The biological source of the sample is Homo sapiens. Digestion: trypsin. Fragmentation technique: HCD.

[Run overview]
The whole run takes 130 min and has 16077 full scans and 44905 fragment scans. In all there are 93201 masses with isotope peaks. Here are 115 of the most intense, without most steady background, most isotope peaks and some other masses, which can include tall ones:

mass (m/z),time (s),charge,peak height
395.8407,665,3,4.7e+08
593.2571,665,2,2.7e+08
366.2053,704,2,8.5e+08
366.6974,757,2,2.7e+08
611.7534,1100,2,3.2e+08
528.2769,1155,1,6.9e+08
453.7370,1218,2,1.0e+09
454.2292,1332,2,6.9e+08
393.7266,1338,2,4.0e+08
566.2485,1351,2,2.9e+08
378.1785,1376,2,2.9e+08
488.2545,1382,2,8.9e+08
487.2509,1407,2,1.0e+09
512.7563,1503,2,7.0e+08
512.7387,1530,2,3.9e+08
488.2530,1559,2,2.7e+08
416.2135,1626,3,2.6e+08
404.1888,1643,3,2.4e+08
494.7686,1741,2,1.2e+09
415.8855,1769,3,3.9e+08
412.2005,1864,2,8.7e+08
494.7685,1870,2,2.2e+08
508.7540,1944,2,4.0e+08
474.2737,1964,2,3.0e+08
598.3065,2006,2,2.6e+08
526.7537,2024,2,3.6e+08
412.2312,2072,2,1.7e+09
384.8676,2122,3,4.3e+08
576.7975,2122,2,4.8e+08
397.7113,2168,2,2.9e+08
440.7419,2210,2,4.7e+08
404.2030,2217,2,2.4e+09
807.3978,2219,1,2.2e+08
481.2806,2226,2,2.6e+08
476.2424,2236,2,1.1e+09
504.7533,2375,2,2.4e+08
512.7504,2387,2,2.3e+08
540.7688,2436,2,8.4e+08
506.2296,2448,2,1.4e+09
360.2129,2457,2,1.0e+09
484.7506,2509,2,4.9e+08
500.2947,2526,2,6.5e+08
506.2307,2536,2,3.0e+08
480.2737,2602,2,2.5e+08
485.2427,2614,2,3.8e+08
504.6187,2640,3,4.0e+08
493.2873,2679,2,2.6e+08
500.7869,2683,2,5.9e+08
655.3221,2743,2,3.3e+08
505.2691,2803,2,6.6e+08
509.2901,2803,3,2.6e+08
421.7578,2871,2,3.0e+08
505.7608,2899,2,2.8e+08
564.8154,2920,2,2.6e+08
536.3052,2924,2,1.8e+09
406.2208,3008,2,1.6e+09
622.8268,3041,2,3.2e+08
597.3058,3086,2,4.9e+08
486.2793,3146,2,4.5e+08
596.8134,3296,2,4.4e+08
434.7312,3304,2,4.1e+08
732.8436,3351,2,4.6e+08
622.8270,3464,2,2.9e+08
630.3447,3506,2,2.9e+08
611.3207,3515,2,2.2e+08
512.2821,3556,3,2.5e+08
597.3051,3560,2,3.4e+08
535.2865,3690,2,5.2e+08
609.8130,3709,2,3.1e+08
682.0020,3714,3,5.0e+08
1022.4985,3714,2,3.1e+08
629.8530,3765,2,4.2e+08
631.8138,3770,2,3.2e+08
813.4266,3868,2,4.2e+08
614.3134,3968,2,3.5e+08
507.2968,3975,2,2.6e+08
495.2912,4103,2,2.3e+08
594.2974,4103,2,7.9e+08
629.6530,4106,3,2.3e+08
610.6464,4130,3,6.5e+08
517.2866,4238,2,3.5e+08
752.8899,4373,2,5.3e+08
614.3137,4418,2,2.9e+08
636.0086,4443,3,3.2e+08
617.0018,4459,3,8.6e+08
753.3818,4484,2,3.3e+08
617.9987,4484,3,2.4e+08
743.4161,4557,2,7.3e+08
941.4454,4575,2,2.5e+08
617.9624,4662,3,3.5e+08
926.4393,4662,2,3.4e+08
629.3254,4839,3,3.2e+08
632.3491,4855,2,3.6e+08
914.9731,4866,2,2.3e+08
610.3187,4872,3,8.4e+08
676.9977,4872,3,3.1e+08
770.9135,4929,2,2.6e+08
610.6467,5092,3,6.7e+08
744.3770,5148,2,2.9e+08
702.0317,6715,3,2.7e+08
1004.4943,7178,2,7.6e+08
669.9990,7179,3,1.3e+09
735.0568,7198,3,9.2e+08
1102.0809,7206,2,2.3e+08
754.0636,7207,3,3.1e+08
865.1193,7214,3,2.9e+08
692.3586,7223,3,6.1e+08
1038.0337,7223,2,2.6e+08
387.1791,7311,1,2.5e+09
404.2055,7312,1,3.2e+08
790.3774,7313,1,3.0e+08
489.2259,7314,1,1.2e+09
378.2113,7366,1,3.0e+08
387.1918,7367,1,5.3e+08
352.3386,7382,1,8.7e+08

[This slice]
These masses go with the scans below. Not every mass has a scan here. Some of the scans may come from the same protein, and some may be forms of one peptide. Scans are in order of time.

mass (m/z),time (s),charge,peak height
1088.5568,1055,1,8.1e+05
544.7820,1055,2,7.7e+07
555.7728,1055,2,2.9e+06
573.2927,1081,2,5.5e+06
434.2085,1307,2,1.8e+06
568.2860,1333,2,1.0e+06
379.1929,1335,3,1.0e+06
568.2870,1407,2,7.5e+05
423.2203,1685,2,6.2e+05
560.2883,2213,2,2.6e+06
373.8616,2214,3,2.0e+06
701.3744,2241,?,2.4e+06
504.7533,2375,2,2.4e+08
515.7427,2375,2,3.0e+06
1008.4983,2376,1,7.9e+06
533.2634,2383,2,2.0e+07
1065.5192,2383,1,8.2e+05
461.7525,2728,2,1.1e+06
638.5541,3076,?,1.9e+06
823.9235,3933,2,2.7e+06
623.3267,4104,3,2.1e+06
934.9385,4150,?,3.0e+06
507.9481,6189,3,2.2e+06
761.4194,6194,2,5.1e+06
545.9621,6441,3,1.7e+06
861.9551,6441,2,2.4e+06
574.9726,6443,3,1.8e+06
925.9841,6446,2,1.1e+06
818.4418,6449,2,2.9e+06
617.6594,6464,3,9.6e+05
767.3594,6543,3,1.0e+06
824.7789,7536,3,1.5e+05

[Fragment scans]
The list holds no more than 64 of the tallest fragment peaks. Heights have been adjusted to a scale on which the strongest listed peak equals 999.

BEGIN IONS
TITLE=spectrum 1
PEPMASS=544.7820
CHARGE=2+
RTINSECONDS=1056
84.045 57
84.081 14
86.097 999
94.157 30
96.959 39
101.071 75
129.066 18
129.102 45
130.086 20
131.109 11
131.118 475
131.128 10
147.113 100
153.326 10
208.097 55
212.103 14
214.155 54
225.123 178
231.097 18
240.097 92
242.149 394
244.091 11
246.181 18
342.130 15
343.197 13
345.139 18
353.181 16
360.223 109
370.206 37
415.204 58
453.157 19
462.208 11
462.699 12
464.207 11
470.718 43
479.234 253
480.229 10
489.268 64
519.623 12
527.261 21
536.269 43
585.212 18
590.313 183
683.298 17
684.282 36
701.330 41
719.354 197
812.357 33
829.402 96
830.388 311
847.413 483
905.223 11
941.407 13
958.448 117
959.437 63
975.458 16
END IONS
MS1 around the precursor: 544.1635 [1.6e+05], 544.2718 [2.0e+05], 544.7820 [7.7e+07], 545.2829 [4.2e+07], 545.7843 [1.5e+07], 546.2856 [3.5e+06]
Labelled peaks: y1+ +K (147.113); y2+ +V (246.181); y3+ +N (360.223); y4+ +E (489.268); y5+ +T (590.313); y6+ +E (719.354); y7+ +Q (847.413); b2+ +LQ (242.149); b3+ +Q (370.206); y1-H2O+ (129.102); y1-NH3+ (130.086); y3-NH3+ (343.197); y7-H2O+ (829.402); y7-NH3+ (830.388); y7-H2O++ (415.204); y8-NH3+ (958.448); y8-H2O++ (479.234); b2-NH3+ (225.123); b3-NH3+ (353.181); a2+ (214.155); precursor-NH3++ (536.269); internal ET (231.097); internal EN (244.091); internal TEN (345.139); imm E-H2O (84.045); imm K-NH3 (84.081); imm L/I (86.097); imm Q (101.071)
Leading candidate: LQQETENVK
Confidence: confident
Source protein: Keratin, type II cuticular Hb2 (KRT82, Q9NSB4) (or a close relative)

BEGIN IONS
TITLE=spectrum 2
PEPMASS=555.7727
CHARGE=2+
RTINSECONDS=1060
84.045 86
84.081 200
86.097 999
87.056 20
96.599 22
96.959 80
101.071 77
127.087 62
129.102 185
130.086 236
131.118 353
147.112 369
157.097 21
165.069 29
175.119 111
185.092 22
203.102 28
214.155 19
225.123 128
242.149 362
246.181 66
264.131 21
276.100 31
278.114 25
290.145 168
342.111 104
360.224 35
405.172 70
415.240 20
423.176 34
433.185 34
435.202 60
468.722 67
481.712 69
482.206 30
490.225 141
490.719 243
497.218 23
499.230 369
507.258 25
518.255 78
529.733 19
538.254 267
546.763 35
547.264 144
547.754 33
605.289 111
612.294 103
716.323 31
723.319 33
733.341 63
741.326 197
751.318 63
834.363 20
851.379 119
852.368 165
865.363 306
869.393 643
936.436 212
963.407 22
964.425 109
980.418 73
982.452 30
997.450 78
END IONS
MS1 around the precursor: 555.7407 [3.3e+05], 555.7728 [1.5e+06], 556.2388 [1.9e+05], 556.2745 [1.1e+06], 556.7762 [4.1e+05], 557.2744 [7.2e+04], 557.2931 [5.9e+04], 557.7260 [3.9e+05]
Compared with scan 1, this peptide measures about 21.98 Da heavier. The peaks in common include scan 1's b2+, y1+, y2+ and y3+. Shifted by that mass: scan 1's y5+ to 612.294, y7+ to 869.393.
Labelled peaks: y1+ +K (147.112); y2+ +V (246.181); y3+ +N (360.224); y5+ +TE[Cation:Na] (612.294); y7+ +QE (869.393); y7++ (435.202); y8+ +Q (997.450); y8++ (499.230); b2+ +LQ (242.149); b6+ (751.318); b7+ +N (865.363); b8+ +V (964.425); y1-H2O+ (129.102); y1-NH3+ (130.086); y6-H2O+ (723.319); y7-H2O+ (851.379); y7-NH3+ (852.368); y8-NH3+ (980.418); y8-H2O++ (490.225); y8-NH3++ (490.719); b2-NH3+ (225.123); a2+ (214.155); a8+ (936.436); precursor-H2O++ (546.763); precursor-NH3++ (547.264); imm E-H2O (84.045); imm K-NH3 (84.081); imm L/I (86.097); imm N (87.056); imm Q (101.071)
Leading candidate: LQQETENVK + a sodium ion in place of a proton (+21.982 Da) (site open)
Confidence: fairly confident
Source protein: Keratin, type II cuticular Hb2 (KRT82, Q9NSB4) (or a close relative)

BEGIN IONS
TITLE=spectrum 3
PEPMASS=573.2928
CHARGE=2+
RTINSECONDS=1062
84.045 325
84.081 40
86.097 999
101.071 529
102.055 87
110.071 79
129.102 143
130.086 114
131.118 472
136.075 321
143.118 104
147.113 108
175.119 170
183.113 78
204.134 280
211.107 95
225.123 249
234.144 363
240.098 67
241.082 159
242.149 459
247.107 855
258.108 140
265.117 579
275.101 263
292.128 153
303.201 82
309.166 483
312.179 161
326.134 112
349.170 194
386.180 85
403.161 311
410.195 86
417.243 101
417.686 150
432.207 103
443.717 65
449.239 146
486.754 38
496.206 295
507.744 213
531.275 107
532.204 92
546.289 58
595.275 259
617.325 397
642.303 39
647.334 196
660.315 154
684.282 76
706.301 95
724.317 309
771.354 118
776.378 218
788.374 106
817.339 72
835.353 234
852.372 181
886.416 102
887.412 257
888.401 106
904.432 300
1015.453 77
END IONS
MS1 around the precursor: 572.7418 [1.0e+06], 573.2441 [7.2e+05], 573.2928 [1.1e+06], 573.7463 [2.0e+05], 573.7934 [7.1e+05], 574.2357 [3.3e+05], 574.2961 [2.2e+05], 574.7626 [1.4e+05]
Labelled peaks: -
Leading candidate: unassigned

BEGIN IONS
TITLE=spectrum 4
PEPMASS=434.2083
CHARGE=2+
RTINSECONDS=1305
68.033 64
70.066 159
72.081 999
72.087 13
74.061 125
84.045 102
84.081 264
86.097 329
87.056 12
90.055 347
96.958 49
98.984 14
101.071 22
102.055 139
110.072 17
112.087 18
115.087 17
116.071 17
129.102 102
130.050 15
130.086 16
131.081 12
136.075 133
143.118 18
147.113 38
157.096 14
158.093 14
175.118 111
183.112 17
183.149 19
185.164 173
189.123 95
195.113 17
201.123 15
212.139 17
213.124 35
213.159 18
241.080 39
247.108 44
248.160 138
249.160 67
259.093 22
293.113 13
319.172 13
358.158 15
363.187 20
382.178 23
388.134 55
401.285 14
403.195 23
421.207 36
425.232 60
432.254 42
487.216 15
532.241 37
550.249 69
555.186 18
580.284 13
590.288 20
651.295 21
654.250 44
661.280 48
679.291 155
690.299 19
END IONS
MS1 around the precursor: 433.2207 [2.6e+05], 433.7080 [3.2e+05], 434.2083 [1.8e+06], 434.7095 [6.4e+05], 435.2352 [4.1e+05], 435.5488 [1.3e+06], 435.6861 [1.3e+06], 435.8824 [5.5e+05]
Labelled peaks: y1+ +A (90.055); y2+ +V (189.123); b3+ +KYE (421.207); b4+ +E (550.249); b5+ +E (679.291); b3-H2O+ (403.195); b4-H2O+ (532.241); b5-H2O+ (661.280); a5+ (651.295); internal EE-H2O (241.080); internal EE (259.093); internal YE (293.113); internal EEV (358.158); internal EEE (388.134); imm V (72.081); imm E-H2O (84.045); imm K-NH3 (84.081); imm E (102.055); imm Y (136.075)
Leading candidate: KYEEEVA
Confidence: fairly confident
Source protein: Keratin, type II cuticular Hb3 (KRT83, P78385) (or a close relative)

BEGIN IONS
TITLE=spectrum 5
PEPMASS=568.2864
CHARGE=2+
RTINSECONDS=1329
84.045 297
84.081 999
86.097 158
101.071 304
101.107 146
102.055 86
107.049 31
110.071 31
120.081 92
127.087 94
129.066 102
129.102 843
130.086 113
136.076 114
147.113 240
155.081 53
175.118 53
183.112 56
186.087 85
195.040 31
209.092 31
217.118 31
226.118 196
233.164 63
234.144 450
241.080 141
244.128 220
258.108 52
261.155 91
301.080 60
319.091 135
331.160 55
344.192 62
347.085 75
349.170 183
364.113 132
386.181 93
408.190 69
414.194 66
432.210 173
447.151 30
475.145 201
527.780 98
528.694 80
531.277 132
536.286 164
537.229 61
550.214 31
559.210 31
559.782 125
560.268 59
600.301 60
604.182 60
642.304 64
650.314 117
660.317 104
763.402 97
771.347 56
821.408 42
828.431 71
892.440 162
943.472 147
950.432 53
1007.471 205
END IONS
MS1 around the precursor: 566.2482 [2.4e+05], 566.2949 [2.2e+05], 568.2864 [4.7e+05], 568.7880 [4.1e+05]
Labelled peaks: y1+ +K (147.113); y2+ +N (261.155); y3+ +M[Oxidation] (408.190); y4+ +E (537.229); y5+ +L (650.314); y6+ +I (763.402); y7+ +E (892.440); y8+ +N[Deamidated] (1007.471); b2+ +KN[Deamidated] (244.128); y1-H2O+ (129.102); y1-NH3+ (130.086); y3-CH4SO+ (344.192); y8-CH4SO+ (943.472); b2-H2O+ (226.118); a1+ (101.107); precursor-CH4SO++ (536.286); imm E-H2O (84.045); imm K-NH3 (84.081); imm L/I (86.097); imm E (102.055)
Leading candidate: KN[Deamidated]EILEM[Oxidation]NK
Confidence: confident
Source protein: Keratin, type II cuticular Hb2 (KRT82, Q9NSB4) (or a close relative)

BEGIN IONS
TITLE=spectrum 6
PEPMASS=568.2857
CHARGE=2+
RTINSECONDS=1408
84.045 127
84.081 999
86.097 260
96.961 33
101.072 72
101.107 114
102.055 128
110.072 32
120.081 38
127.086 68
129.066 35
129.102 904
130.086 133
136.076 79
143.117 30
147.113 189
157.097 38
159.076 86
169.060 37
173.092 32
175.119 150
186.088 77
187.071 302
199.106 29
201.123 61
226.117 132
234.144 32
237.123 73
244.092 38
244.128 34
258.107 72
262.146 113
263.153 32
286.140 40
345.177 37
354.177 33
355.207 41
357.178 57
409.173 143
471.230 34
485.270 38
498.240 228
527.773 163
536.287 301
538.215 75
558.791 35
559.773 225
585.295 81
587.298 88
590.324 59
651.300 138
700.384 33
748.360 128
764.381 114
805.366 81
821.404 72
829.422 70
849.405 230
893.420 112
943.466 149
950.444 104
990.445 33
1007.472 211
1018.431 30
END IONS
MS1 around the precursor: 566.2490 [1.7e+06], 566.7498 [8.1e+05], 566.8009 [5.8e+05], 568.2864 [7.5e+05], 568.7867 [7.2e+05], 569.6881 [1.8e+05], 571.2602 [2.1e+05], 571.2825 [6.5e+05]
Labelled peaks: y1+ +K (147.113); y3+ +M[Oxidation]N[Deamidated] (409.173); y4+ +E (538.215); y5+ +L (651.300); y6+ +I (764.381); y7+ +E (893.420); y8+ +N (1007.472); b4+ (485.270); y1-H2O+ (129.102); y1-NH3+ (130.086); y2-H2O+ (244.128); y3-CH4SO+ (345.177); y5-CH4SO+ (587.298); y6-CH4SO+ (700.384); y7-CH4SO+ (829.422); y8-CH4SO+ (943.466); y8-NH3+ (990.445); b2-NH3+ (226.117); b3-H2O+ (354.177); a1+ (101.107); precursor-CH4SO++ (536.287); precursor-NH3++ (559.773); internal NEI (357.178); imm E-H2O (84.045); imm K-NH3 (84.081); imm L/I (86.097); imm E (102.055)
Leading candidate: KNEILEM[Oxidation]N[Deamidated]K
Confidence: confident
Source protein: Keratin, type II cuticular Hb2 (KRT82, Q9NSB4) (or a close relative)

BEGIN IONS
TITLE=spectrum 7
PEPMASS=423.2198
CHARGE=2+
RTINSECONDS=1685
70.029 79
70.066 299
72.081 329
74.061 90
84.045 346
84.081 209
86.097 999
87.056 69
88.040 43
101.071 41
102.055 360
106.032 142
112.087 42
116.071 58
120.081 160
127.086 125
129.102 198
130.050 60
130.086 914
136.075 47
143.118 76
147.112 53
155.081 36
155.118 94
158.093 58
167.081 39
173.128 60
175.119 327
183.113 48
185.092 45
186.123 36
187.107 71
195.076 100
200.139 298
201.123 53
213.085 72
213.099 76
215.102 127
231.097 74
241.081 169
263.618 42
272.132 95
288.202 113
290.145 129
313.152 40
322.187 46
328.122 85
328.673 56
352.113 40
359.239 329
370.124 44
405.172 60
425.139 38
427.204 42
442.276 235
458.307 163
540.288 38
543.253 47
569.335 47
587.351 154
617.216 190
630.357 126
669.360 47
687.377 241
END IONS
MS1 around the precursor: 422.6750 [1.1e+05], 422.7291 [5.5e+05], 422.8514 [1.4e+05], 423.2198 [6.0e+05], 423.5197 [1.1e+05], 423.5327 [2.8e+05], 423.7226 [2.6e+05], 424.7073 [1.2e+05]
Labelled peaks: y1+ +R (175.119); y2+ +L (288.202); y3+ +A (359.239); y4+ +V (458.307); y5+ +E (587.351); y1-NH3+ (158.093); y5-H2O+ (569.335); b2-H2O+ (241.081); b3-H2O+ (370.124); a1+ (102.055); a2+ (231.097); imm V (72.081); imm E-H2O (84.045); imm L/I (86.097); imm R-NH3 (112.087)
Leading candidate: EEEVALR
Confidence: confident
Source protein: Keratin, type II cuticular Hb3 (KRT83, P78385) (or a close relative)

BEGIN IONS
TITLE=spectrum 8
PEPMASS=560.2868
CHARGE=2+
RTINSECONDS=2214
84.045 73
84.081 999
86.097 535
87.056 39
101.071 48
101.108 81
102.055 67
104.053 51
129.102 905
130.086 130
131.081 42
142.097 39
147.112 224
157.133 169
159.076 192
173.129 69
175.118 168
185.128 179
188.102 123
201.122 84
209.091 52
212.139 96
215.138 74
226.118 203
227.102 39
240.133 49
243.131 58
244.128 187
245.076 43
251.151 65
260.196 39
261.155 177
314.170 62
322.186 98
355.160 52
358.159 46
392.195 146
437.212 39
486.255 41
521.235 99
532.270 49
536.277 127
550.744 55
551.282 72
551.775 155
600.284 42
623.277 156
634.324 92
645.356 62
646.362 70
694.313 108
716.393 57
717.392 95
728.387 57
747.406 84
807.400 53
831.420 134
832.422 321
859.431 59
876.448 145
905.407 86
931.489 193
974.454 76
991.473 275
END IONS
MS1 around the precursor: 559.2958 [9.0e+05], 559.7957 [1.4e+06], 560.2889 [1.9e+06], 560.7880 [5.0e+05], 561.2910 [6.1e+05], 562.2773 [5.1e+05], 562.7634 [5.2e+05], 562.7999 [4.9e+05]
Compared with scan 5, the neutral mass is about 16.00 Da lighter. Recurring here: scan 5's b2+, y1+ and y2+. Shifted by that mass: scan 5's y3+ to 392.195, y4+ to 521.235, y5+ to 634.324, y6+ to 747.406, y7+ to 876.448.
Labelled peaks: y1+ +K (147.112); y2+ +N (261.155); y3+ +M (392.195); y4+ +E (521.235); y5+ +L (634.324); y6+ +I (747.406); y7+ +E (876.448); y8+ +N[Deamidated] (991.473); b2+ +KN[Deamidated] (244.128); b4+ +EI (486.255); b6+ +LE (728.387); y1-H2O+ (129.102); y1-NH3+ (130.086); y8-NH3+ (974.454); b2-H2O+ (226.118); b2-NH3+ (227.102); b3-H2O+ (355.160); a1+ (101.108); precursor-H2O++ (551.282); precursor-NH3++ (551.775); internal N[Deamidated]EI (358.159); imm E-H2O (84.045); imm K-NH3 (84.081); imm L/I (86.097); imm N (87.056); imm E (102.055); imm M (104.053)
Leading candidate: KN[Deamidated]EILEMNK
Confidence: confident
Source protein: Keratin, type II cuticular Hb2 (KRT82, Q9NSB4) (or a close relative)

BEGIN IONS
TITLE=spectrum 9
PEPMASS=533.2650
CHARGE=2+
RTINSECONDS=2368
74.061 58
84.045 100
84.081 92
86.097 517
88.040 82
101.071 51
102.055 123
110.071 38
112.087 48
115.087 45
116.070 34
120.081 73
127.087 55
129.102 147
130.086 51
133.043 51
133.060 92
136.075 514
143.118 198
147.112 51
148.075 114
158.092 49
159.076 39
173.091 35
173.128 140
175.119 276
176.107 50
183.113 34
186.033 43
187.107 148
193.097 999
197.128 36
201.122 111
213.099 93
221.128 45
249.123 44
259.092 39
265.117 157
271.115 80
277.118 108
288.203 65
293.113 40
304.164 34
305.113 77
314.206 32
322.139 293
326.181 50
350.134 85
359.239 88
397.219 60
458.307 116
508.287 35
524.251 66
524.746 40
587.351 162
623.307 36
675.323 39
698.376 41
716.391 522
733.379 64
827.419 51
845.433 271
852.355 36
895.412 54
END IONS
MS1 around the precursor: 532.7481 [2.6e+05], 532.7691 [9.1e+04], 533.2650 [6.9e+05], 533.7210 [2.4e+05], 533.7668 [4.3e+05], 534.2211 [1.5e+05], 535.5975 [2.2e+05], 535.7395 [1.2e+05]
Relative to scan 7, the neutral mass is about 220.09 Da heavier. Recurring here: that scan's y1+, y2+, y3+, y4+ and y5+.
Labelled peaks: y1+ +R (175.119); y2+ +L (288.203); y3+ +A (359.239); y4+ +V (458.307); y5+ +E (587.351); y6+ +E (716.391); y7+ +E (845.433); b2+ +[Carbamidomethyl]-YE (350.134); y1-NH3+ (158.092); y6-H2O+ (698.376); y7-H2O+ (827.419); a1+ (193.097); a2+ (322.139); precursor-NH3++ (524.746); internal EE (259.092); imm E-H2O (84.045); imm L/I (86.097); imm E (102.055); imm R-NH3 (112.087); imm Y (136.075)
Leading candidate: [Carbamidomethyl]-YEEEVALR
Confidence: fairly confident
Source protein: Keratin, type II cuticular Hb3 (KRT83, P78385) (or a close relative)

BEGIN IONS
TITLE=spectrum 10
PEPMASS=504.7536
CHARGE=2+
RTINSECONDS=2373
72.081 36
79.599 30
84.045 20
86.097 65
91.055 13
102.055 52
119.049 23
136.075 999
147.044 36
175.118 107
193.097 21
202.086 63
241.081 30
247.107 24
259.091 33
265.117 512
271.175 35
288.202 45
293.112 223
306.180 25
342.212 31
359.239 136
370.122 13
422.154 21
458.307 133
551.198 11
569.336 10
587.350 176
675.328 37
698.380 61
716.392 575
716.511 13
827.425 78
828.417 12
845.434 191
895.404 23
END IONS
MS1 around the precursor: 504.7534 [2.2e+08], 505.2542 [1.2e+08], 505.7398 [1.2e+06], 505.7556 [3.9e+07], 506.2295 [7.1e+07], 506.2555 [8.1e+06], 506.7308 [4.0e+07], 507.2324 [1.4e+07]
Against scan 9, this peptide measures about 57.02 Da lighter. Recurring here: scan 9's y1+, y2+, y3+, y4+, y5+, y6+ and y7+. Shifted by that mass: scan 9's b2+ to 293.112.
Labelled peaks: y1+ +R (175.118); y2+ +L (288.202); y3+ +A (359.239); y4+ +V (458.307); y5+ +E (587.350); y6+ +E (716.392); y7+ +E (845.434); b2+ +YE (293.112); b3+ +E (422.154); b4+ +E (551.198); y2-NH3+ (271.175); y3-NH3+ (342.212); y5-H2O+ (569.336); y6-H2O+ (698.380); y7-H2O+ (827.425); a2+ (265.117); internal EE-H2O (241.081); internal EE (259.091); imm V (72.081); imm E-H2O (84.045); imm L/I (86.097); imm E (102.055); imm Y (136.075)
Leading candidate: YEEEVALR
Confidence: confident
Source protein: Keratin, type II cuticular Hb3 (KRT83, P78385) (or a close relative)

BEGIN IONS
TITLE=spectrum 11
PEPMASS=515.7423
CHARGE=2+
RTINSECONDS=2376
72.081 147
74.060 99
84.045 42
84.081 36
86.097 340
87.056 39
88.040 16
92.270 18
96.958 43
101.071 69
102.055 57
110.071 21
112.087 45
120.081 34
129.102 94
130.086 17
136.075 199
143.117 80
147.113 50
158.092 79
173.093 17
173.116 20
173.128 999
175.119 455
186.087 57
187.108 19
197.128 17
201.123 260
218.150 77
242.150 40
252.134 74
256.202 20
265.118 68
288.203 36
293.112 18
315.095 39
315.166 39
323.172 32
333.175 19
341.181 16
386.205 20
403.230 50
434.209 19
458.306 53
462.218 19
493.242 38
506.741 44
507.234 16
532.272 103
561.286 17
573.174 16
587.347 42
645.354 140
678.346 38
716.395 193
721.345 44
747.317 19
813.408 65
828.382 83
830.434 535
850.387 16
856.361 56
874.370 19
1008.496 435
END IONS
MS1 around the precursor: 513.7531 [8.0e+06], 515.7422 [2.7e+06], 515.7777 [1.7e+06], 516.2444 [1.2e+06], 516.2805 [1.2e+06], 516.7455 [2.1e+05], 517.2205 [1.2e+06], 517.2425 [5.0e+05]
Relative to scan 10, this peptide measures about 21.98 Da heavier. The peaks in common include scan 10's y1+, y2+, y4+, y5+ and y6+. Shifted by that mass: that scan's b2+ to 315.095, b4+ to 573.174.
Labelled peaks: y1+ +R (175.119); y2+ +L (288.203); y4+ +VA (458.306); y5+ +E (587.347); y6+ +E (716.395); y7++ +E[Cation:Na] (434.209); b2+ +YE[Cation:Na] (315.095); b4+ +EE (573.174); b7+ +VAL (856.361); y1-NH3+ (158.092); y7-NH3+ (850.387); precursor-H2O++ (506.741); precursor-NH3++ (507.234); imm V (72.081); imm E-H2O (84.045); imm L/I (86.097); imm E (102.055); imm R-NH3 (112.087); imm Y (136.075)
Leading candidate: YEEEVALR with a sodium ion in place of a proton (+21.982 Da) (unlocalised)
Confidence: fairly confident
Source protein: Keratin, type II cuticular Hb3 (KRT83, P78385) (or a close relative)

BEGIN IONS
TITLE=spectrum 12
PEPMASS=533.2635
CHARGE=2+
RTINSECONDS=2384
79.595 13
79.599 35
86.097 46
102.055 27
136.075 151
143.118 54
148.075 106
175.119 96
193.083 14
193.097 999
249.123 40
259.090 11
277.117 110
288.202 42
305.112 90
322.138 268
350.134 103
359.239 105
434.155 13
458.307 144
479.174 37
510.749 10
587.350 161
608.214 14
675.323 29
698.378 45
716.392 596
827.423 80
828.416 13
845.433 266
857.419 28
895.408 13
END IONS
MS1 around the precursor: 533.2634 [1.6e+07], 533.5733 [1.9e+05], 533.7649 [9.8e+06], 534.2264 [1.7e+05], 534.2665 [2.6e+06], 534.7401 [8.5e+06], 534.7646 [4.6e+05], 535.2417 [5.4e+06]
Same precursor as scan 9 and at about the same time. The peaks in common include scan 9's b2+, y1+, y2+, y3+, y4+, y5+, y6+ and y7+.
Labelled peaks: y1+ +R (175.119); y2+ +L (288.202); y3+ +A (359.239); y4+ +V (458.307); y5+ +E (587.350); y6+ +E (716.392); y7+ +E (845.433); b2+ +[Carbamidomethyl]-YE (350.134); b3+ +E (479.174); b4+ +E (608.214); y6-H2O+ (698.378); y7-H2O+ (827.423); a1+ (193.097); a2+ (322.138); internal EE (259.090); imm L/I (86.097); imm E (102.055); imm Y (136.075)
Leading candidate: [Carbamidomethyl]-YEEEVALR
Confidence: fairly confident
Source protein: Keratin, type II cuticular Hb3 (KRT83, P78385) (or a close relative)

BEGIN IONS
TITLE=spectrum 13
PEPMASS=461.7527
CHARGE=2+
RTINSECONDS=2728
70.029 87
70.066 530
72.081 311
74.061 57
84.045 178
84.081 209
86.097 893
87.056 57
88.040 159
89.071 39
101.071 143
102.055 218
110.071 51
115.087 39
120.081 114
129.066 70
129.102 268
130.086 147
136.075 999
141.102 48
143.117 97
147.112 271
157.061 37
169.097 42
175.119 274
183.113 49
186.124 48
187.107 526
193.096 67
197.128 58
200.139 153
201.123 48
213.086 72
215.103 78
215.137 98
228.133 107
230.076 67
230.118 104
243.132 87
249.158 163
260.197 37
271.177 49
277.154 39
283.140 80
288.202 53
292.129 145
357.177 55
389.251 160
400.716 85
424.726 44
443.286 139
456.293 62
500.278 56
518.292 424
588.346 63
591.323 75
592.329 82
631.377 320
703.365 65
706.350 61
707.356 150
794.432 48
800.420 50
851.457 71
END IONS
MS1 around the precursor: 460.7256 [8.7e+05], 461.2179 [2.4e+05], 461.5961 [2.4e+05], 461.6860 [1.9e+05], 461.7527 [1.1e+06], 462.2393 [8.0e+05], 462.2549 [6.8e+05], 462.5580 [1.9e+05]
Labelled peaks: y1+ +R (175.119); y2+ +L (288.202); y3+ +T (389.251); y4+ +E (518.292); y5+ +I (631.377); y6+ +Y (794.432); y7+ +G (851.457); b2+ +AG (129.066); b3+ +Y (292.129); y2-NH3+ (271.177); y4-H2O+ (500.278); a2+ (101.071); imm T (74.061); imm E-H2O (84.045); imm L/I (86.097); imm E (102.055); imm Y (136.075)
Leading candidate: AGYIETLR
Confidence: confident
Source protein: Keratin, type II cuticular Hb3 (KRT83, P78385) (or a close relative)

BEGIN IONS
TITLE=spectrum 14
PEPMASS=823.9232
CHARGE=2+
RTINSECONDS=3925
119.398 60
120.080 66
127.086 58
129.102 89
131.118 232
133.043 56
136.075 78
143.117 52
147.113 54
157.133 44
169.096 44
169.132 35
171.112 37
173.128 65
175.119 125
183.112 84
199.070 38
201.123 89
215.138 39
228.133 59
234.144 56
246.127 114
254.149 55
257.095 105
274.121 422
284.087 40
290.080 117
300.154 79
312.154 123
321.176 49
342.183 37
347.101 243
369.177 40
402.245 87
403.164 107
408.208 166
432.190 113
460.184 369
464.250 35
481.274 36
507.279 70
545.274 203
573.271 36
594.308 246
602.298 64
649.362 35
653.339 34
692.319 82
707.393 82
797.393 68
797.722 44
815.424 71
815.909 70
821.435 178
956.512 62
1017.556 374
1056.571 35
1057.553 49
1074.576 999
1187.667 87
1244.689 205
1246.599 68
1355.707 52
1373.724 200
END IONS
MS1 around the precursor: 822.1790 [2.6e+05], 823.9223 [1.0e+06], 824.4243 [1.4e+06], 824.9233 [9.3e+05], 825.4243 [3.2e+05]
Labelled peaks: y1+ +K (147.113); y2+ +S (234.144); y3+ +S (321.176); y4+ +S (408.208); y5+ +V (507.279); y6+ +S (594.308); y7+ +I (707.393); y8+ +N (821.435); y10+ +PV (1017.556); y11+ +G (1074.576); y12+ +I (1187.667); y13+ +G (1244.689); y14+ +E (1373.724); b2+ +LC[Carbamidomethyl] (274.121); b3+ +E (403.164); b4+ +G (460.184); b5+ +I (573.271); y1-H2O+ (129.102); y11-H2O+ (1056.571); y11-NH3+ (1057.553); y14-H2O+ (1355.707); a2+ (246.127); a4+ (432.190); a5+ (545.274); internal GI-CO (143.117); internal GI (171.112); internal IS-CO (173.128); internal IS-H2O (183.112); internal IS (201.123); internal NI (228.133); internal GPV (254.149); internal C[Carbamidomethyl]E (290.080); internal EGI (300.154); internal C[Carbamidomethyl]EG (347.101); imm C(cam) (133.043)
Leading candidate: LC[Carbamidomethyl]EGIGPVNISVSSSK
Confidence: confident
Source protein: Keratin, type II cuticular Hb2 (KRT82, Q9NSB4) (or a close relative)

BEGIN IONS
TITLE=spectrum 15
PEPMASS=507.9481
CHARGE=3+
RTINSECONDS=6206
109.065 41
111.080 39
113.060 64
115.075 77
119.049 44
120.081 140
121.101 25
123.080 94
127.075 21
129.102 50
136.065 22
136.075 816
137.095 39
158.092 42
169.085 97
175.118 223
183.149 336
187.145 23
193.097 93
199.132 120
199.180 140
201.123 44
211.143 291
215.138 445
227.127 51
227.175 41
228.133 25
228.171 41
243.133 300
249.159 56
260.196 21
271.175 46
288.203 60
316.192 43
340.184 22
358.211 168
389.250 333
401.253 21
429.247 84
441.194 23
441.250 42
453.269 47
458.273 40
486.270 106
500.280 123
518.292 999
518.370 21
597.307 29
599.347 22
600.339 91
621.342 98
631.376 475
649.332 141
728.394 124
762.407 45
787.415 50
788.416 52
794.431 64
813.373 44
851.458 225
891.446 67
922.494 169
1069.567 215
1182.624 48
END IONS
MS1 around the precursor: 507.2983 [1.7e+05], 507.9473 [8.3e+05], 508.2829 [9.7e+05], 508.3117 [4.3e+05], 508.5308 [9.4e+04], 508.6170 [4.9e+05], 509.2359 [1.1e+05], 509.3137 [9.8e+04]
Compared with scan 13, this peptide measures about 599.33 Da heavier. Recurring here: that scan's y1+, y2+, y3+, y4+, y5+, y6+ and y7+. Shifted by that mass: scan 13's b2+ to 728.394 (b7+ here), b3+ to 891.446 (b8+ here).
Labelled peaks: y1+ +R (175.118); y2+ +L (288.203); y3+ +T (389.250); y4+ +E (518.292); y5+ +I (631.376); y5++ (316.192); y6+ +Y (794.431); y7+ +G (851.458); y8+ +A (922.494); y9+ +F (1069.567); b2+ +LE (243.133); b3+ +P (340.184); b4+ +L (453.269); b5+ +F (600.339); b7+ +AG (728.394); b8+ +Y (891.446); y1-NH3+ (158.092); y2-NH3+ (271.175); y4-H2O+ (500.280); a2+ (215.138); internal PL-CO (183.149); internal PL (211.143); internal PLF (358.211); internal PLFA (429.247); internal PLFAG (486.270); internal PLFAGY (649.332); imm F (120.081); imm Y (136.075)
Leading candidate: LEPLFAGYIETLR
Confidence: confident
Source protein: Keratin, type II cuticular Hb3 (KRT83, P78385) (or a close relative)

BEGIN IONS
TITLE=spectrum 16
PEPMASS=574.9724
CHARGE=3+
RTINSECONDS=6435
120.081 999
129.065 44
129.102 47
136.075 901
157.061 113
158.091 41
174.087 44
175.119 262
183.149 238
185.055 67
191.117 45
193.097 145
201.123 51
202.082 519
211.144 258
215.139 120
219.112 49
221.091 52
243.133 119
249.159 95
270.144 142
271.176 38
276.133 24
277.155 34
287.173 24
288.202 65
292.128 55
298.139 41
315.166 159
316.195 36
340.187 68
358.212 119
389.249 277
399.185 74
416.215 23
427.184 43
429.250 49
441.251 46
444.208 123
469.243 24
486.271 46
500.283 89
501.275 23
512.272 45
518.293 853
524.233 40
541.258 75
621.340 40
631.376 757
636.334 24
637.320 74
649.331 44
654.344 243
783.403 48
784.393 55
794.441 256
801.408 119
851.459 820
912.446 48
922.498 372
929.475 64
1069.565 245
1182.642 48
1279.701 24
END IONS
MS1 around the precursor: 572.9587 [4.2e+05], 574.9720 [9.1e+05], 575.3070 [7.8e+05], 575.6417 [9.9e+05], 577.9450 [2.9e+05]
Against scan 15, this peptide measures about 201.07 Da heavier. Recurring here: scan 15's y3+, y4+, y5+, y5++, y6+, y7+, y8+ and y9+. Shifted by that mass: scan 15's b2+ to 444.208 (b4+ here), b3+ to 541.258 (b5+ here), b4+ to 654.344 (b6+ here), b5+ to 801.408 (b7+ here), b7+ to 929.475 (b9+ here).
Labelled peaks: y1+ +R (175.119); y2+ +L (288.202); y3+ +T (389.249); y4+ +E (518.293); y5+ +I (631.376); y5++ (316.195); y6+ +Y (794.441); y7+ +G (851.459); y8+ +A (922.498); y9+ +F (1069.565); y10+ +L (1182.642); y11+ +P (1279.701); b2+ +SN (202.082); b3+ +L (315.166); b4+ +E (444.208); b5+ +P (541.258); b6+ +L (654.344); b7+ +F (801.408); b9+ +AG (929.475); y1-NH3+ (158.091); y2-NH3+ (271.176); y4-H2O+ (500.283); b2-NH3+ (185.055); b3-NH3+ (298.139); b4-NH3+ (427.184); b5-NH3+ (524.233); b6-H2O+ (636.334); b6-NH3+ (637.320); b7-H2O+ (783.403); b7-NH3+ (784.393); b9-NH3+ (912.446); a2+ (174.087); a3+ (287.173); a4+ (416.215); internal AG (129.065); internal PL-CO (183.149); internal FA-CO (191.117); internal GY-CO (193.097); internal PL (211.144); internal TL (215.139); internal FA (219.112); internal GY (221.091); internal LE (243.133); internal YI-CO (249.159); internal FAG (276.133); internal YI (277.155); internal AGY (292.128); internal LEP (340.187); internal PLF (358.212); internal PLFA (429.250); internal PLFAG (486.271); internal PLFAGY (649.331); imm F (120.081); imm Y (136.075)
Leading candidate: SNLEPLFAGYIETLR
Confidence: confident
Source protein: Keratin, type II cuticular Hb3 (KRT83, P78385) (or a close relative)

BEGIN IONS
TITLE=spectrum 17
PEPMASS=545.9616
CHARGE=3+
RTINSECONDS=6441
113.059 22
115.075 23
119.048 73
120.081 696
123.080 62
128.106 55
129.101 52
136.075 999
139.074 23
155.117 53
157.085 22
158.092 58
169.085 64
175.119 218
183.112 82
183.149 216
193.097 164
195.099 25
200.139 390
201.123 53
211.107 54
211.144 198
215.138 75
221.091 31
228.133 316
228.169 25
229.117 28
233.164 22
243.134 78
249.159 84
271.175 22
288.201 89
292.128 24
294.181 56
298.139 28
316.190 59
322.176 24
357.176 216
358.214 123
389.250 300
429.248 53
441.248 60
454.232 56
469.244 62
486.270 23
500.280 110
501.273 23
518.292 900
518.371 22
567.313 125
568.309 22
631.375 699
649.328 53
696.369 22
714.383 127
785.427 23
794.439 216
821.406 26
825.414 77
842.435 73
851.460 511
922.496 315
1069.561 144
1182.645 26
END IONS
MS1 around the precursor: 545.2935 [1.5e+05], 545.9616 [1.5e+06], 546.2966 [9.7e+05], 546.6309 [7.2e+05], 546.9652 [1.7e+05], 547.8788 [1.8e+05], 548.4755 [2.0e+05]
Relative to scan 16, this peptide measures about 87.03 Da lighter. The two peak together, so the shorter may have broken off the longer in the ion source. The peaks in common include scan 16's y4+, y5+, y5++, y6+, y7+, y8+, y9+ and y10+. Moved by the same mass: scan 16's b3+ to 228.133 (b2+ here), b4+ to 357.176 (b3+ here), b5+ to 454.232 (b4+ here), b6+ to 567.313 (b5+ here), b7+ to 714.383 (b6+ here).
Labelled peaks: y1+ +R (175.119); y2+ +L (288.201); y3+ +T (389.250); y4+ +E (518.292); y5+ +I (631.375); y5++ (316.190); y6+ +Y (794.439); y7+ +G (851.460); y8+ +A (922.496); y9+ +F (1069.561); y10+ +L (1182.645); b2+ +NL (228.133); b3+ +E (357.176); b4+ +P (454.232); b5+ +L (567.313); b6+ +F (714.383); b8+ +AG (842.435); y1-NH3+ (158.092); y2-NH3+ (271.175); y4-H2O+ (500.280); b2-NH3+ (211.107); b6-H2O+ (696.369); b8-NH3+ (825.414); a2+ (200.139); internal PL-CO (183.149); internal GY-CO (193.097); internal PL (211.144); internal TL (215.138); internal GY (221.091); internal LE (243.134); internal AGY (292.128); internal PLF (358.214); internal PLFA (429.248); internal PLFAG (486.270); internal PLFAGY (649.328); imm F (120.081); imm Y (136.075)
Leading candidate: NLEPLFAGYIETLR
Confidence: confident
Source protein: Keratin, type II cuticular Hb3 (KRT83, P78385) (or a close relative)

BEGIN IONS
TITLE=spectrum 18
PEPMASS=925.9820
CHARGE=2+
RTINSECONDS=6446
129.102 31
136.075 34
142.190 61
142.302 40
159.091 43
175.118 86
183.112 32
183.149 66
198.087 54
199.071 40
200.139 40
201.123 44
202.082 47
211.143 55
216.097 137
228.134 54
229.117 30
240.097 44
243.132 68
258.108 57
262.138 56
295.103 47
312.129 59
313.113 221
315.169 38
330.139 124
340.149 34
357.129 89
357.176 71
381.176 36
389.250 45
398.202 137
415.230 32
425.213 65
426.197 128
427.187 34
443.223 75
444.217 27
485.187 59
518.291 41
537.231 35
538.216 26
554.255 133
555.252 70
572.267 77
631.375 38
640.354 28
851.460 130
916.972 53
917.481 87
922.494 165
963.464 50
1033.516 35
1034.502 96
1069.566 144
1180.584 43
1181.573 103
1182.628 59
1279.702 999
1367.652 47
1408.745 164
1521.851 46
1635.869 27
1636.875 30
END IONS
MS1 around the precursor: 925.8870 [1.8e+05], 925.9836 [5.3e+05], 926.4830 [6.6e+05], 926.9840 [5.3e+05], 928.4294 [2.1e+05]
Relative to scan 16, this peptide measures about 128.05 Da heavier. The peaks in common include scan 16's y1+, y3+, y4+, y5+, y7+, y8+, y9+ and y11+. Moved by the same mass: scan 16's b2+ to 330.139 (b3+ here), b3+ to 443.223 (b4+ here), b4+ to 572.267 (b5+ here).
Labelled peaks: y1+ +R (175.118); y3+ +TL (389.250); y4+ +E (518.291); y5+ +I (631.375); y7+ +GY (851.460); y8+ +A (922.494); y9+ +F (1069.566); y11+ +PL (1279.702); y11++ (640.354); y12+ +E (1408.745); y14+ +NL (1635.869); b2+ +QS (216.097); b3+ +N (330.139); b4+ +L (443.223); b5+ +E (572.267); b2-H2O+ (198.087); b2-NH3+ (199.071); b3-H2O+ (312.129); b3-NH3+ (313.113); b4-H2O+ (425.213); b4-NH3+ (426.197); b5-H2O+ (554.255); a4+ (415.230); precursor-H2O++ (916.972); internal PL-CO (183.149); internal NL-CO (200.139); internal SN (202.082); internal PL (211.143); internal NL (228.134); internal LE (243.132); internal NLE (357.176); imm Y (136.075); precursor-H2O++ iso1 (917.481); y14+ iso1 (1636.875)
Leading candidate: QSNLEPLFAGYIETLR
Confidence: confident
Source protein: Keratin, type II cuticular Hb3 (KRT83, P78385) (or a close relative)

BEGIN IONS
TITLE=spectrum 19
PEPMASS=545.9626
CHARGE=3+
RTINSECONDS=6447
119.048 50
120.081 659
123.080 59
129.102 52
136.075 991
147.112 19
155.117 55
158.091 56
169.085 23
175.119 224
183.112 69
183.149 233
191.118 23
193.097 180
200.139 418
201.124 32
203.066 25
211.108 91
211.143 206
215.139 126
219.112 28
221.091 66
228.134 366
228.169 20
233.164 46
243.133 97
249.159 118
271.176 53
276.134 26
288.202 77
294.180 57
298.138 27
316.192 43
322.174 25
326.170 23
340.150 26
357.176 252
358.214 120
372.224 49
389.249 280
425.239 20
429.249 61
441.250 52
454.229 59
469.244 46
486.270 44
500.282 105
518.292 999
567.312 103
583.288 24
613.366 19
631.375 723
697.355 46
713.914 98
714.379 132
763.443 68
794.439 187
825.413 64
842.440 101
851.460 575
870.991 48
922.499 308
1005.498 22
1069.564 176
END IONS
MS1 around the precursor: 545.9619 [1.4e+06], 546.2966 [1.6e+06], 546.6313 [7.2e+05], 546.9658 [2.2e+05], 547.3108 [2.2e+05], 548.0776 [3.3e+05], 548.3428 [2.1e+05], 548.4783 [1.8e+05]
Same precursor as scan 17 and at about the same time. Recurring here: that scan's y3+, y4+, y5+, y5++, y6+, y7+, y8+ and y9+.
Labelled peaks: y1+ +R (175.119); y2+ +L (288.202); y3+ +T (389.249); y4+ +E (518.292); y5+ +I (631.375); y5++ (316.192); y6+ +Y (794.439); y7+ +G (851.460); y8+ +A (922.499); y9+ +F (1069.564); b2+ +NL (228.134); b3+ +E (357.176); b4+ +P (454.229); b5+ +L (567.312); b6+ +F (714.379); b8+ +AG (842.440); b9+ +Y (1005.498); y1-NH3+ (158.091); y2-NH3+ (271.176); y3-NH3+ (372.224); y4-H2O+ (500.282); y5-H2O+ (613.366); b2-NH3+ (211.108); b3-NH3+ (340.150); b6-NH3+ (697.355); b8-NH3+ (825.413); a2+ (200.139); internal PL-CO (183.149); internal FA-CO (191.118); internal GY-CO (193.097); internal PL (211.143); internal TL (215.139); internal FA (219.112); internal GY (221.091); internal LE (243.133); internal FAG (276.134); internal PLF (358.214); internal PLFA (429.249); internal PLFAG (486.270); imm F (120.081); imm Y (136.075)
Leading candidate: NLEPLFAGYIETLR
Confidence: confident
Source protein: Keratin, type II cuticular Hb3 (KRT83, P78385) (or a close relative)

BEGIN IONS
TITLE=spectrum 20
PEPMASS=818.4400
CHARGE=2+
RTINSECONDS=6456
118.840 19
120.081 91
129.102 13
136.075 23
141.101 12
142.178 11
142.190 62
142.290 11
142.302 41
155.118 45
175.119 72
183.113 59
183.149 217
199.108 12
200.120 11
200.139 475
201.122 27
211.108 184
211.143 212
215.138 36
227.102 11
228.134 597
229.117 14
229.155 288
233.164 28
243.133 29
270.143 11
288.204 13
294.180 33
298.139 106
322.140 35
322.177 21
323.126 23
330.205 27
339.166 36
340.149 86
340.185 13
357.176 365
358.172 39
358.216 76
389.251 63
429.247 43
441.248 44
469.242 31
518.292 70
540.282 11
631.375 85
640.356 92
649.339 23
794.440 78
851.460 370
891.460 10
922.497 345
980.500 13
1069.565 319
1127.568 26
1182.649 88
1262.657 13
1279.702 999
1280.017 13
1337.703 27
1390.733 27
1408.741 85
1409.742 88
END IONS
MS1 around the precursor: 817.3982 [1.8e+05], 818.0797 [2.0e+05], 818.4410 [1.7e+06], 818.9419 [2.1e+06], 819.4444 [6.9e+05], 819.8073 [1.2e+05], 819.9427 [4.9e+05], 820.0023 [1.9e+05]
Same neutral mass as scan 19, at another charge and at about the same time. Shared peaks include that scan's y2+, y3+, y4+, y5+, y6+, y7+, y8+ and y9+.
Labelled peaks: y1+ +R (175.119); y2+ +L (288.204); y3+ +T (389.251); y4+ +E (518.292); y5+ +I (631.375); y6+ +Y (794.440); y7+ +G (851.460); y8+ +A (922.497); y9+ +F (1069.565); y10+ +L (1182.649); y11+ +P (1279.702); y11++ (640.356); y12+ +E (1408.741); b2+ +NL (228.134); b3+ +E (357.176); y12-H2O+ (1390.733); b2-NH3+ (211.108); b3-H2O+ (339.166); b3-NH3+ (340.149); a2+ (200.139); internal PL-CO (183.149); internal EP-CO (199.108); internal PL (211.143); internal TL (215.138); internal EP (227.102); internal LE (243.133); internal LEP-H2O (322.177); internal LEP (340.185); internal PLFA (429.247); imm F (120.081); imm Y (136.075); y12+ iso1 (1409.742)
Leading candidate: NLEPLFAGYIETLR
Confidence: confident
Source protein: Keratin, type II cuticular Hb3 (KRT83, P78385) (or a close relative)

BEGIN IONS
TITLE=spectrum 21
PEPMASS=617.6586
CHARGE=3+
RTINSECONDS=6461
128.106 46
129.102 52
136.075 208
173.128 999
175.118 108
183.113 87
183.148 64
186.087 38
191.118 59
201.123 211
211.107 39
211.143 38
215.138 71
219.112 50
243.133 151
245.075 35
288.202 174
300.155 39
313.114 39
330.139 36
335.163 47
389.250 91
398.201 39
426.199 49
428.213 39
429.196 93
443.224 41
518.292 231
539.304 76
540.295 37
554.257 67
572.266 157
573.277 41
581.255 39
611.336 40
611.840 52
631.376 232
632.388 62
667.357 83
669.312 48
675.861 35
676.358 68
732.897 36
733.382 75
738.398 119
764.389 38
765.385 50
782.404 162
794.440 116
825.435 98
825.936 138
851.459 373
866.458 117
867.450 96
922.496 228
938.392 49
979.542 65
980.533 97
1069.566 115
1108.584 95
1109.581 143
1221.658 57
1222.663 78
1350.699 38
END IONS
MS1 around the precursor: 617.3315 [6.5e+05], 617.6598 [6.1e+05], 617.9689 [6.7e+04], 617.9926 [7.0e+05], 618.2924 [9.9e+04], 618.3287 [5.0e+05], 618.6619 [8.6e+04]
The same neutral mass as scan 18, at another charge and at about the same time. Shared peaks include that scan's b5+, y1+, y3+, y4+, y5+, y7+, y8+ and y9+.
Labelled peaks: y1+ +R (175.118); y2+ +L (288.202); y3+ +T (389.250); y4+ +E (518.292); y5+ +I (631.376); y6+ +Y (794.440); y7+ +G (851.459); y8+ +A (922.496); y9+ +F (1069.566); b3+ +QSN (330.139); b4+ +L (443.224); b5+ +E (572.266); b6+ +P (669.312); b7+ +L (782.404); b3-NH3+ (313.114); b4-NH3+ (426.199); b5-H2O+ (554.257); b7-H2O+ (764.389); imm Y (136.075)
Leading candidate: QSNLEPLFAGYIETLR
Confidence: confident
Source protein: Keratin, type II cuticular Hb3 (KRT83, P78385) (or a close relative)

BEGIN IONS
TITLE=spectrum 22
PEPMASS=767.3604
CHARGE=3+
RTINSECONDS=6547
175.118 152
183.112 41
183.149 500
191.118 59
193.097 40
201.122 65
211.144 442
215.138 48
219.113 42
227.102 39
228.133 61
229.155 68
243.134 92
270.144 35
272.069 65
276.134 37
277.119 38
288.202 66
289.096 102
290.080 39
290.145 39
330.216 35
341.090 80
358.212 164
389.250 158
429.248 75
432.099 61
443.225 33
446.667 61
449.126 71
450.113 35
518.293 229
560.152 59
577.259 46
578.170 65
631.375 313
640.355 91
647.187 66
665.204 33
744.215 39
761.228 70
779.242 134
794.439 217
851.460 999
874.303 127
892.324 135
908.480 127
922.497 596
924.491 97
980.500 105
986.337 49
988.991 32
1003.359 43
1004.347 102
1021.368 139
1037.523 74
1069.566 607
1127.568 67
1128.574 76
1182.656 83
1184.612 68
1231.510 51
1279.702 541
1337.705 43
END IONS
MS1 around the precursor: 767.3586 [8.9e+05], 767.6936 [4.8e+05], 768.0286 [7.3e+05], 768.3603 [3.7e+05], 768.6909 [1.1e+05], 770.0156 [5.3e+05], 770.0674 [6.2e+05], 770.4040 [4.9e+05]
Compared with scan 21, this peptide measures about 449.11 Da heavier. Shared peaks include scan 21's y2+, y3+, y4+, y5+, y6+, y7+, y8+ and y9+. Moved by the same mass: scan 21's b3+ to 779.242 (b6+ here), b4+ to 892.324 (b7+ here), b5+ to 1021.368 (b8+ here), b7+ to 1231.510 (b10+ here).
Labelled peaks: y1+ +R (175.118); y2+ +L (288.202); y3+ +T (389.250); y4+ +E (518.293); y5+ +I (631.375); y6+ +Y (794.439); y7+ +G (851.460); y8+ +A (922.497); y9+ +F (1069.566); y10+ +L (1182.656); y11+ +P (1279.702); y11++ (640.355); b2+ +EC[Carbamidomethyl] (290.080); b3+ +C[Carbamidomethyl] (450.113); b4+ +Q (578.170); b5+ +S (665.204); b6+ +N (779.242); b7+ +L (892.324); b8+ +E (1021.368); b10+ +PL (1231.510); b2-H2O+ (272.069); b3-H2O+ (432.099); b5-H2O+ (647.187); b6-H2O+ (761.228); b8-H2O+ (1003.359); b8-NH3+ (1004.347); internal PL-CO (183.149); internal FA-CO (191.118); internal PL (211.144); internal TL (215.138); internal FA (219.113); internal EP (227.102); internal NL (228.133); internal LE (243.134); internal FAG (276.134); internal C[Carbamidomethyl]Q (289.096); internal PLF (358.212); internal PLFA (429.248); internal QSNL (443.225); internal C[Carbamidomethyl]C[Carbamidomethyl]Q (449.126)
Leading candidate: EC[Carbamidomethyl]C[Carbamidomethyl]QSNLEPLFAGYIETLR
Confidence: confident
Source protein: Keratin, type II cuticular Hb3 (KRT83, P78385) (or a close relative)

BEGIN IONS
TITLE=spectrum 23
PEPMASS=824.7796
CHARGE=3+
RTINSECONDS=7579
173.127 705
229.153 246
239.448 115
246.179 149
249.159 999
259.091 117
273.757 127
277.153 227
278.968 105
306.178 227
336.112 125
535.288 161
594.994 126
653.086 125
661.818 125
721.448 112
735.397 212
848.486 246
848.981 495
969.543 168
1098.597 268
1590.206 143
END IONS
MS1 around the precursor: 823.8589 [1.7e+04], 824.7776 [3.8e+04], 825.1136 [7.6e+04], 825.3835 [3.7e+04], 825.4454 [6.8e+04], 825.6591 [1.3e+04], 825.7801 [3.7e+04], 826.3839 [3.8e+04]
Labelled peaks: -
Leading candidate: no reliable match

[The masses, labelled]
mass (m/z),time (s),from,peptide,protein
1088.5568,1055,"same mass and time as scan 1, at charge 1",LQQETENVK,KRT82 (or a close relative)
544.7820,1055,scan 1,LQQETENVK,KRT82 (or a close relative)
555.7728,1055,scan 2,LQQETENVK with a sodium ion in place of a proton (+21.982 Da); the site is not settled,KRT82 (or a close relative)
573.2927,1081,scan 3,not assigned,-
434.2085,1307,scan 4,KYEEEVA,KRT83 (or a close relative)
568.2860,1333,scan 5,KN[Deamidated]EILEM[Oxidation]NK,KRT82 (or a close relative)
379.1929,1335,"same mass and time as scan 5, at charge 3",KN[Deamidated]EILEM[Oxidation]NK,KRT82 (or a close relative)
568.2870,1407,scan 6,KNEILEM[Oxidation]N[Deamidated]K,KRT82 (or a close relative)
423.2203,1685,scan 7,EEEVALR,KRT83 (or a close relative)
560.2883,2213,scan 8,KN[Deamidated]EILEMNK,KRT82 (or a close relative)
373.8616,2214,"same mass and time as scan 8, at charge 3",KN[Deamidated]EILEMNK,KRT82 (or a close relative)
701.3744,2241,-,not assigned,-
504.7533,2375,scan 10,YEEEVALR,KRT83 (or a close relative)
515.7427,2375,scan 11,YEEEVALR with a sodium ion in place of a proton (+21.982 Da) (unlocalised),KRT83 (or a close relative)
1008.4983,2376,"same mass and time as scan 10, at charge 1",YEEEVALR,KRT83 (or a close relative)
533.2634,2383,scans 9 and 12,[Carbamidomethyl]-YEEEVALR,KRT83 (or a close relative)
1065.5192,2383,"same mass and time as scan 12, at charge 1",[Carbamidomethyl]-YEEEVALR,KRT83 (or a close relative)
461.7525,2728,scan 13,AGYIETLR,KRT83 (or a close relative)
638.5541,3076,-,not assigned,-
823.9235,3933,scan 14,LC[Carbamidomethyl]EGIGPVNISVSSSK,KRT82 (or a close relative)
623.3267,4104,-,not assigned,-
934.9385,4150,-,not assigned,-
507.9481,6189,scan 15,LEPLFAGYIETLR,KRT83 (or a close relative)
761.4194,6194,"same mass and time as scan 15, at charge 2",LEPLFAGYIETLR,KRT83 (or a close relative)
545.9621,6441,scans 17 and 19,NLEPLFAGYIETLR,KRT83 (or a close relative)
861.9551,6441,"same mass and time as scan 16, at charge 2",SNLEPLFAGYIETLR,KRT83 (or a close relative)
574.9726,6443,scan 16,SNLEPLFAGYIETLR,KRT83 (or a close relative)
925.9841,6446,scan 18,QSNLEPLFAGYIETLR,KRT83 (or a close relative)
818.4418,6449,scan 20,NLEPLFAGYIETLR,KRT83 (or a close relative)
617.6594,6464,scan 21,QSNLEPLFAGYIETLR,KRT83 (or a close relative)
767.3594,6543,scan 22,EC[Carbamidomethyl]C[Carbamidomethyl]QSNLEPLFAGYIETLR,KRT83 (or a close relative)
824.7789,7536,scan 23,not assigned,-

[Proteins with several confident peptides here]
- Scans 1, 2, 5, 6, 8 and 14: 3 peptides of Keratin, type II cuticular Hb2 (KRT82, Q9NSB4). These scans cover residues 333-341, 346-354 and 431-446 of its 513 residues.
- Scans 4, 7, 9, 10, 11, 12, 13, 15, 16, 17, 18, 19, 20, 21 and 22: 9 peptides of Keratin, type II cuticular Hb3 (KRT83, P78385). These scans cover residues 150-168 and 198-206 of its 493 residues. 3 of the peptides could also come from a close relative.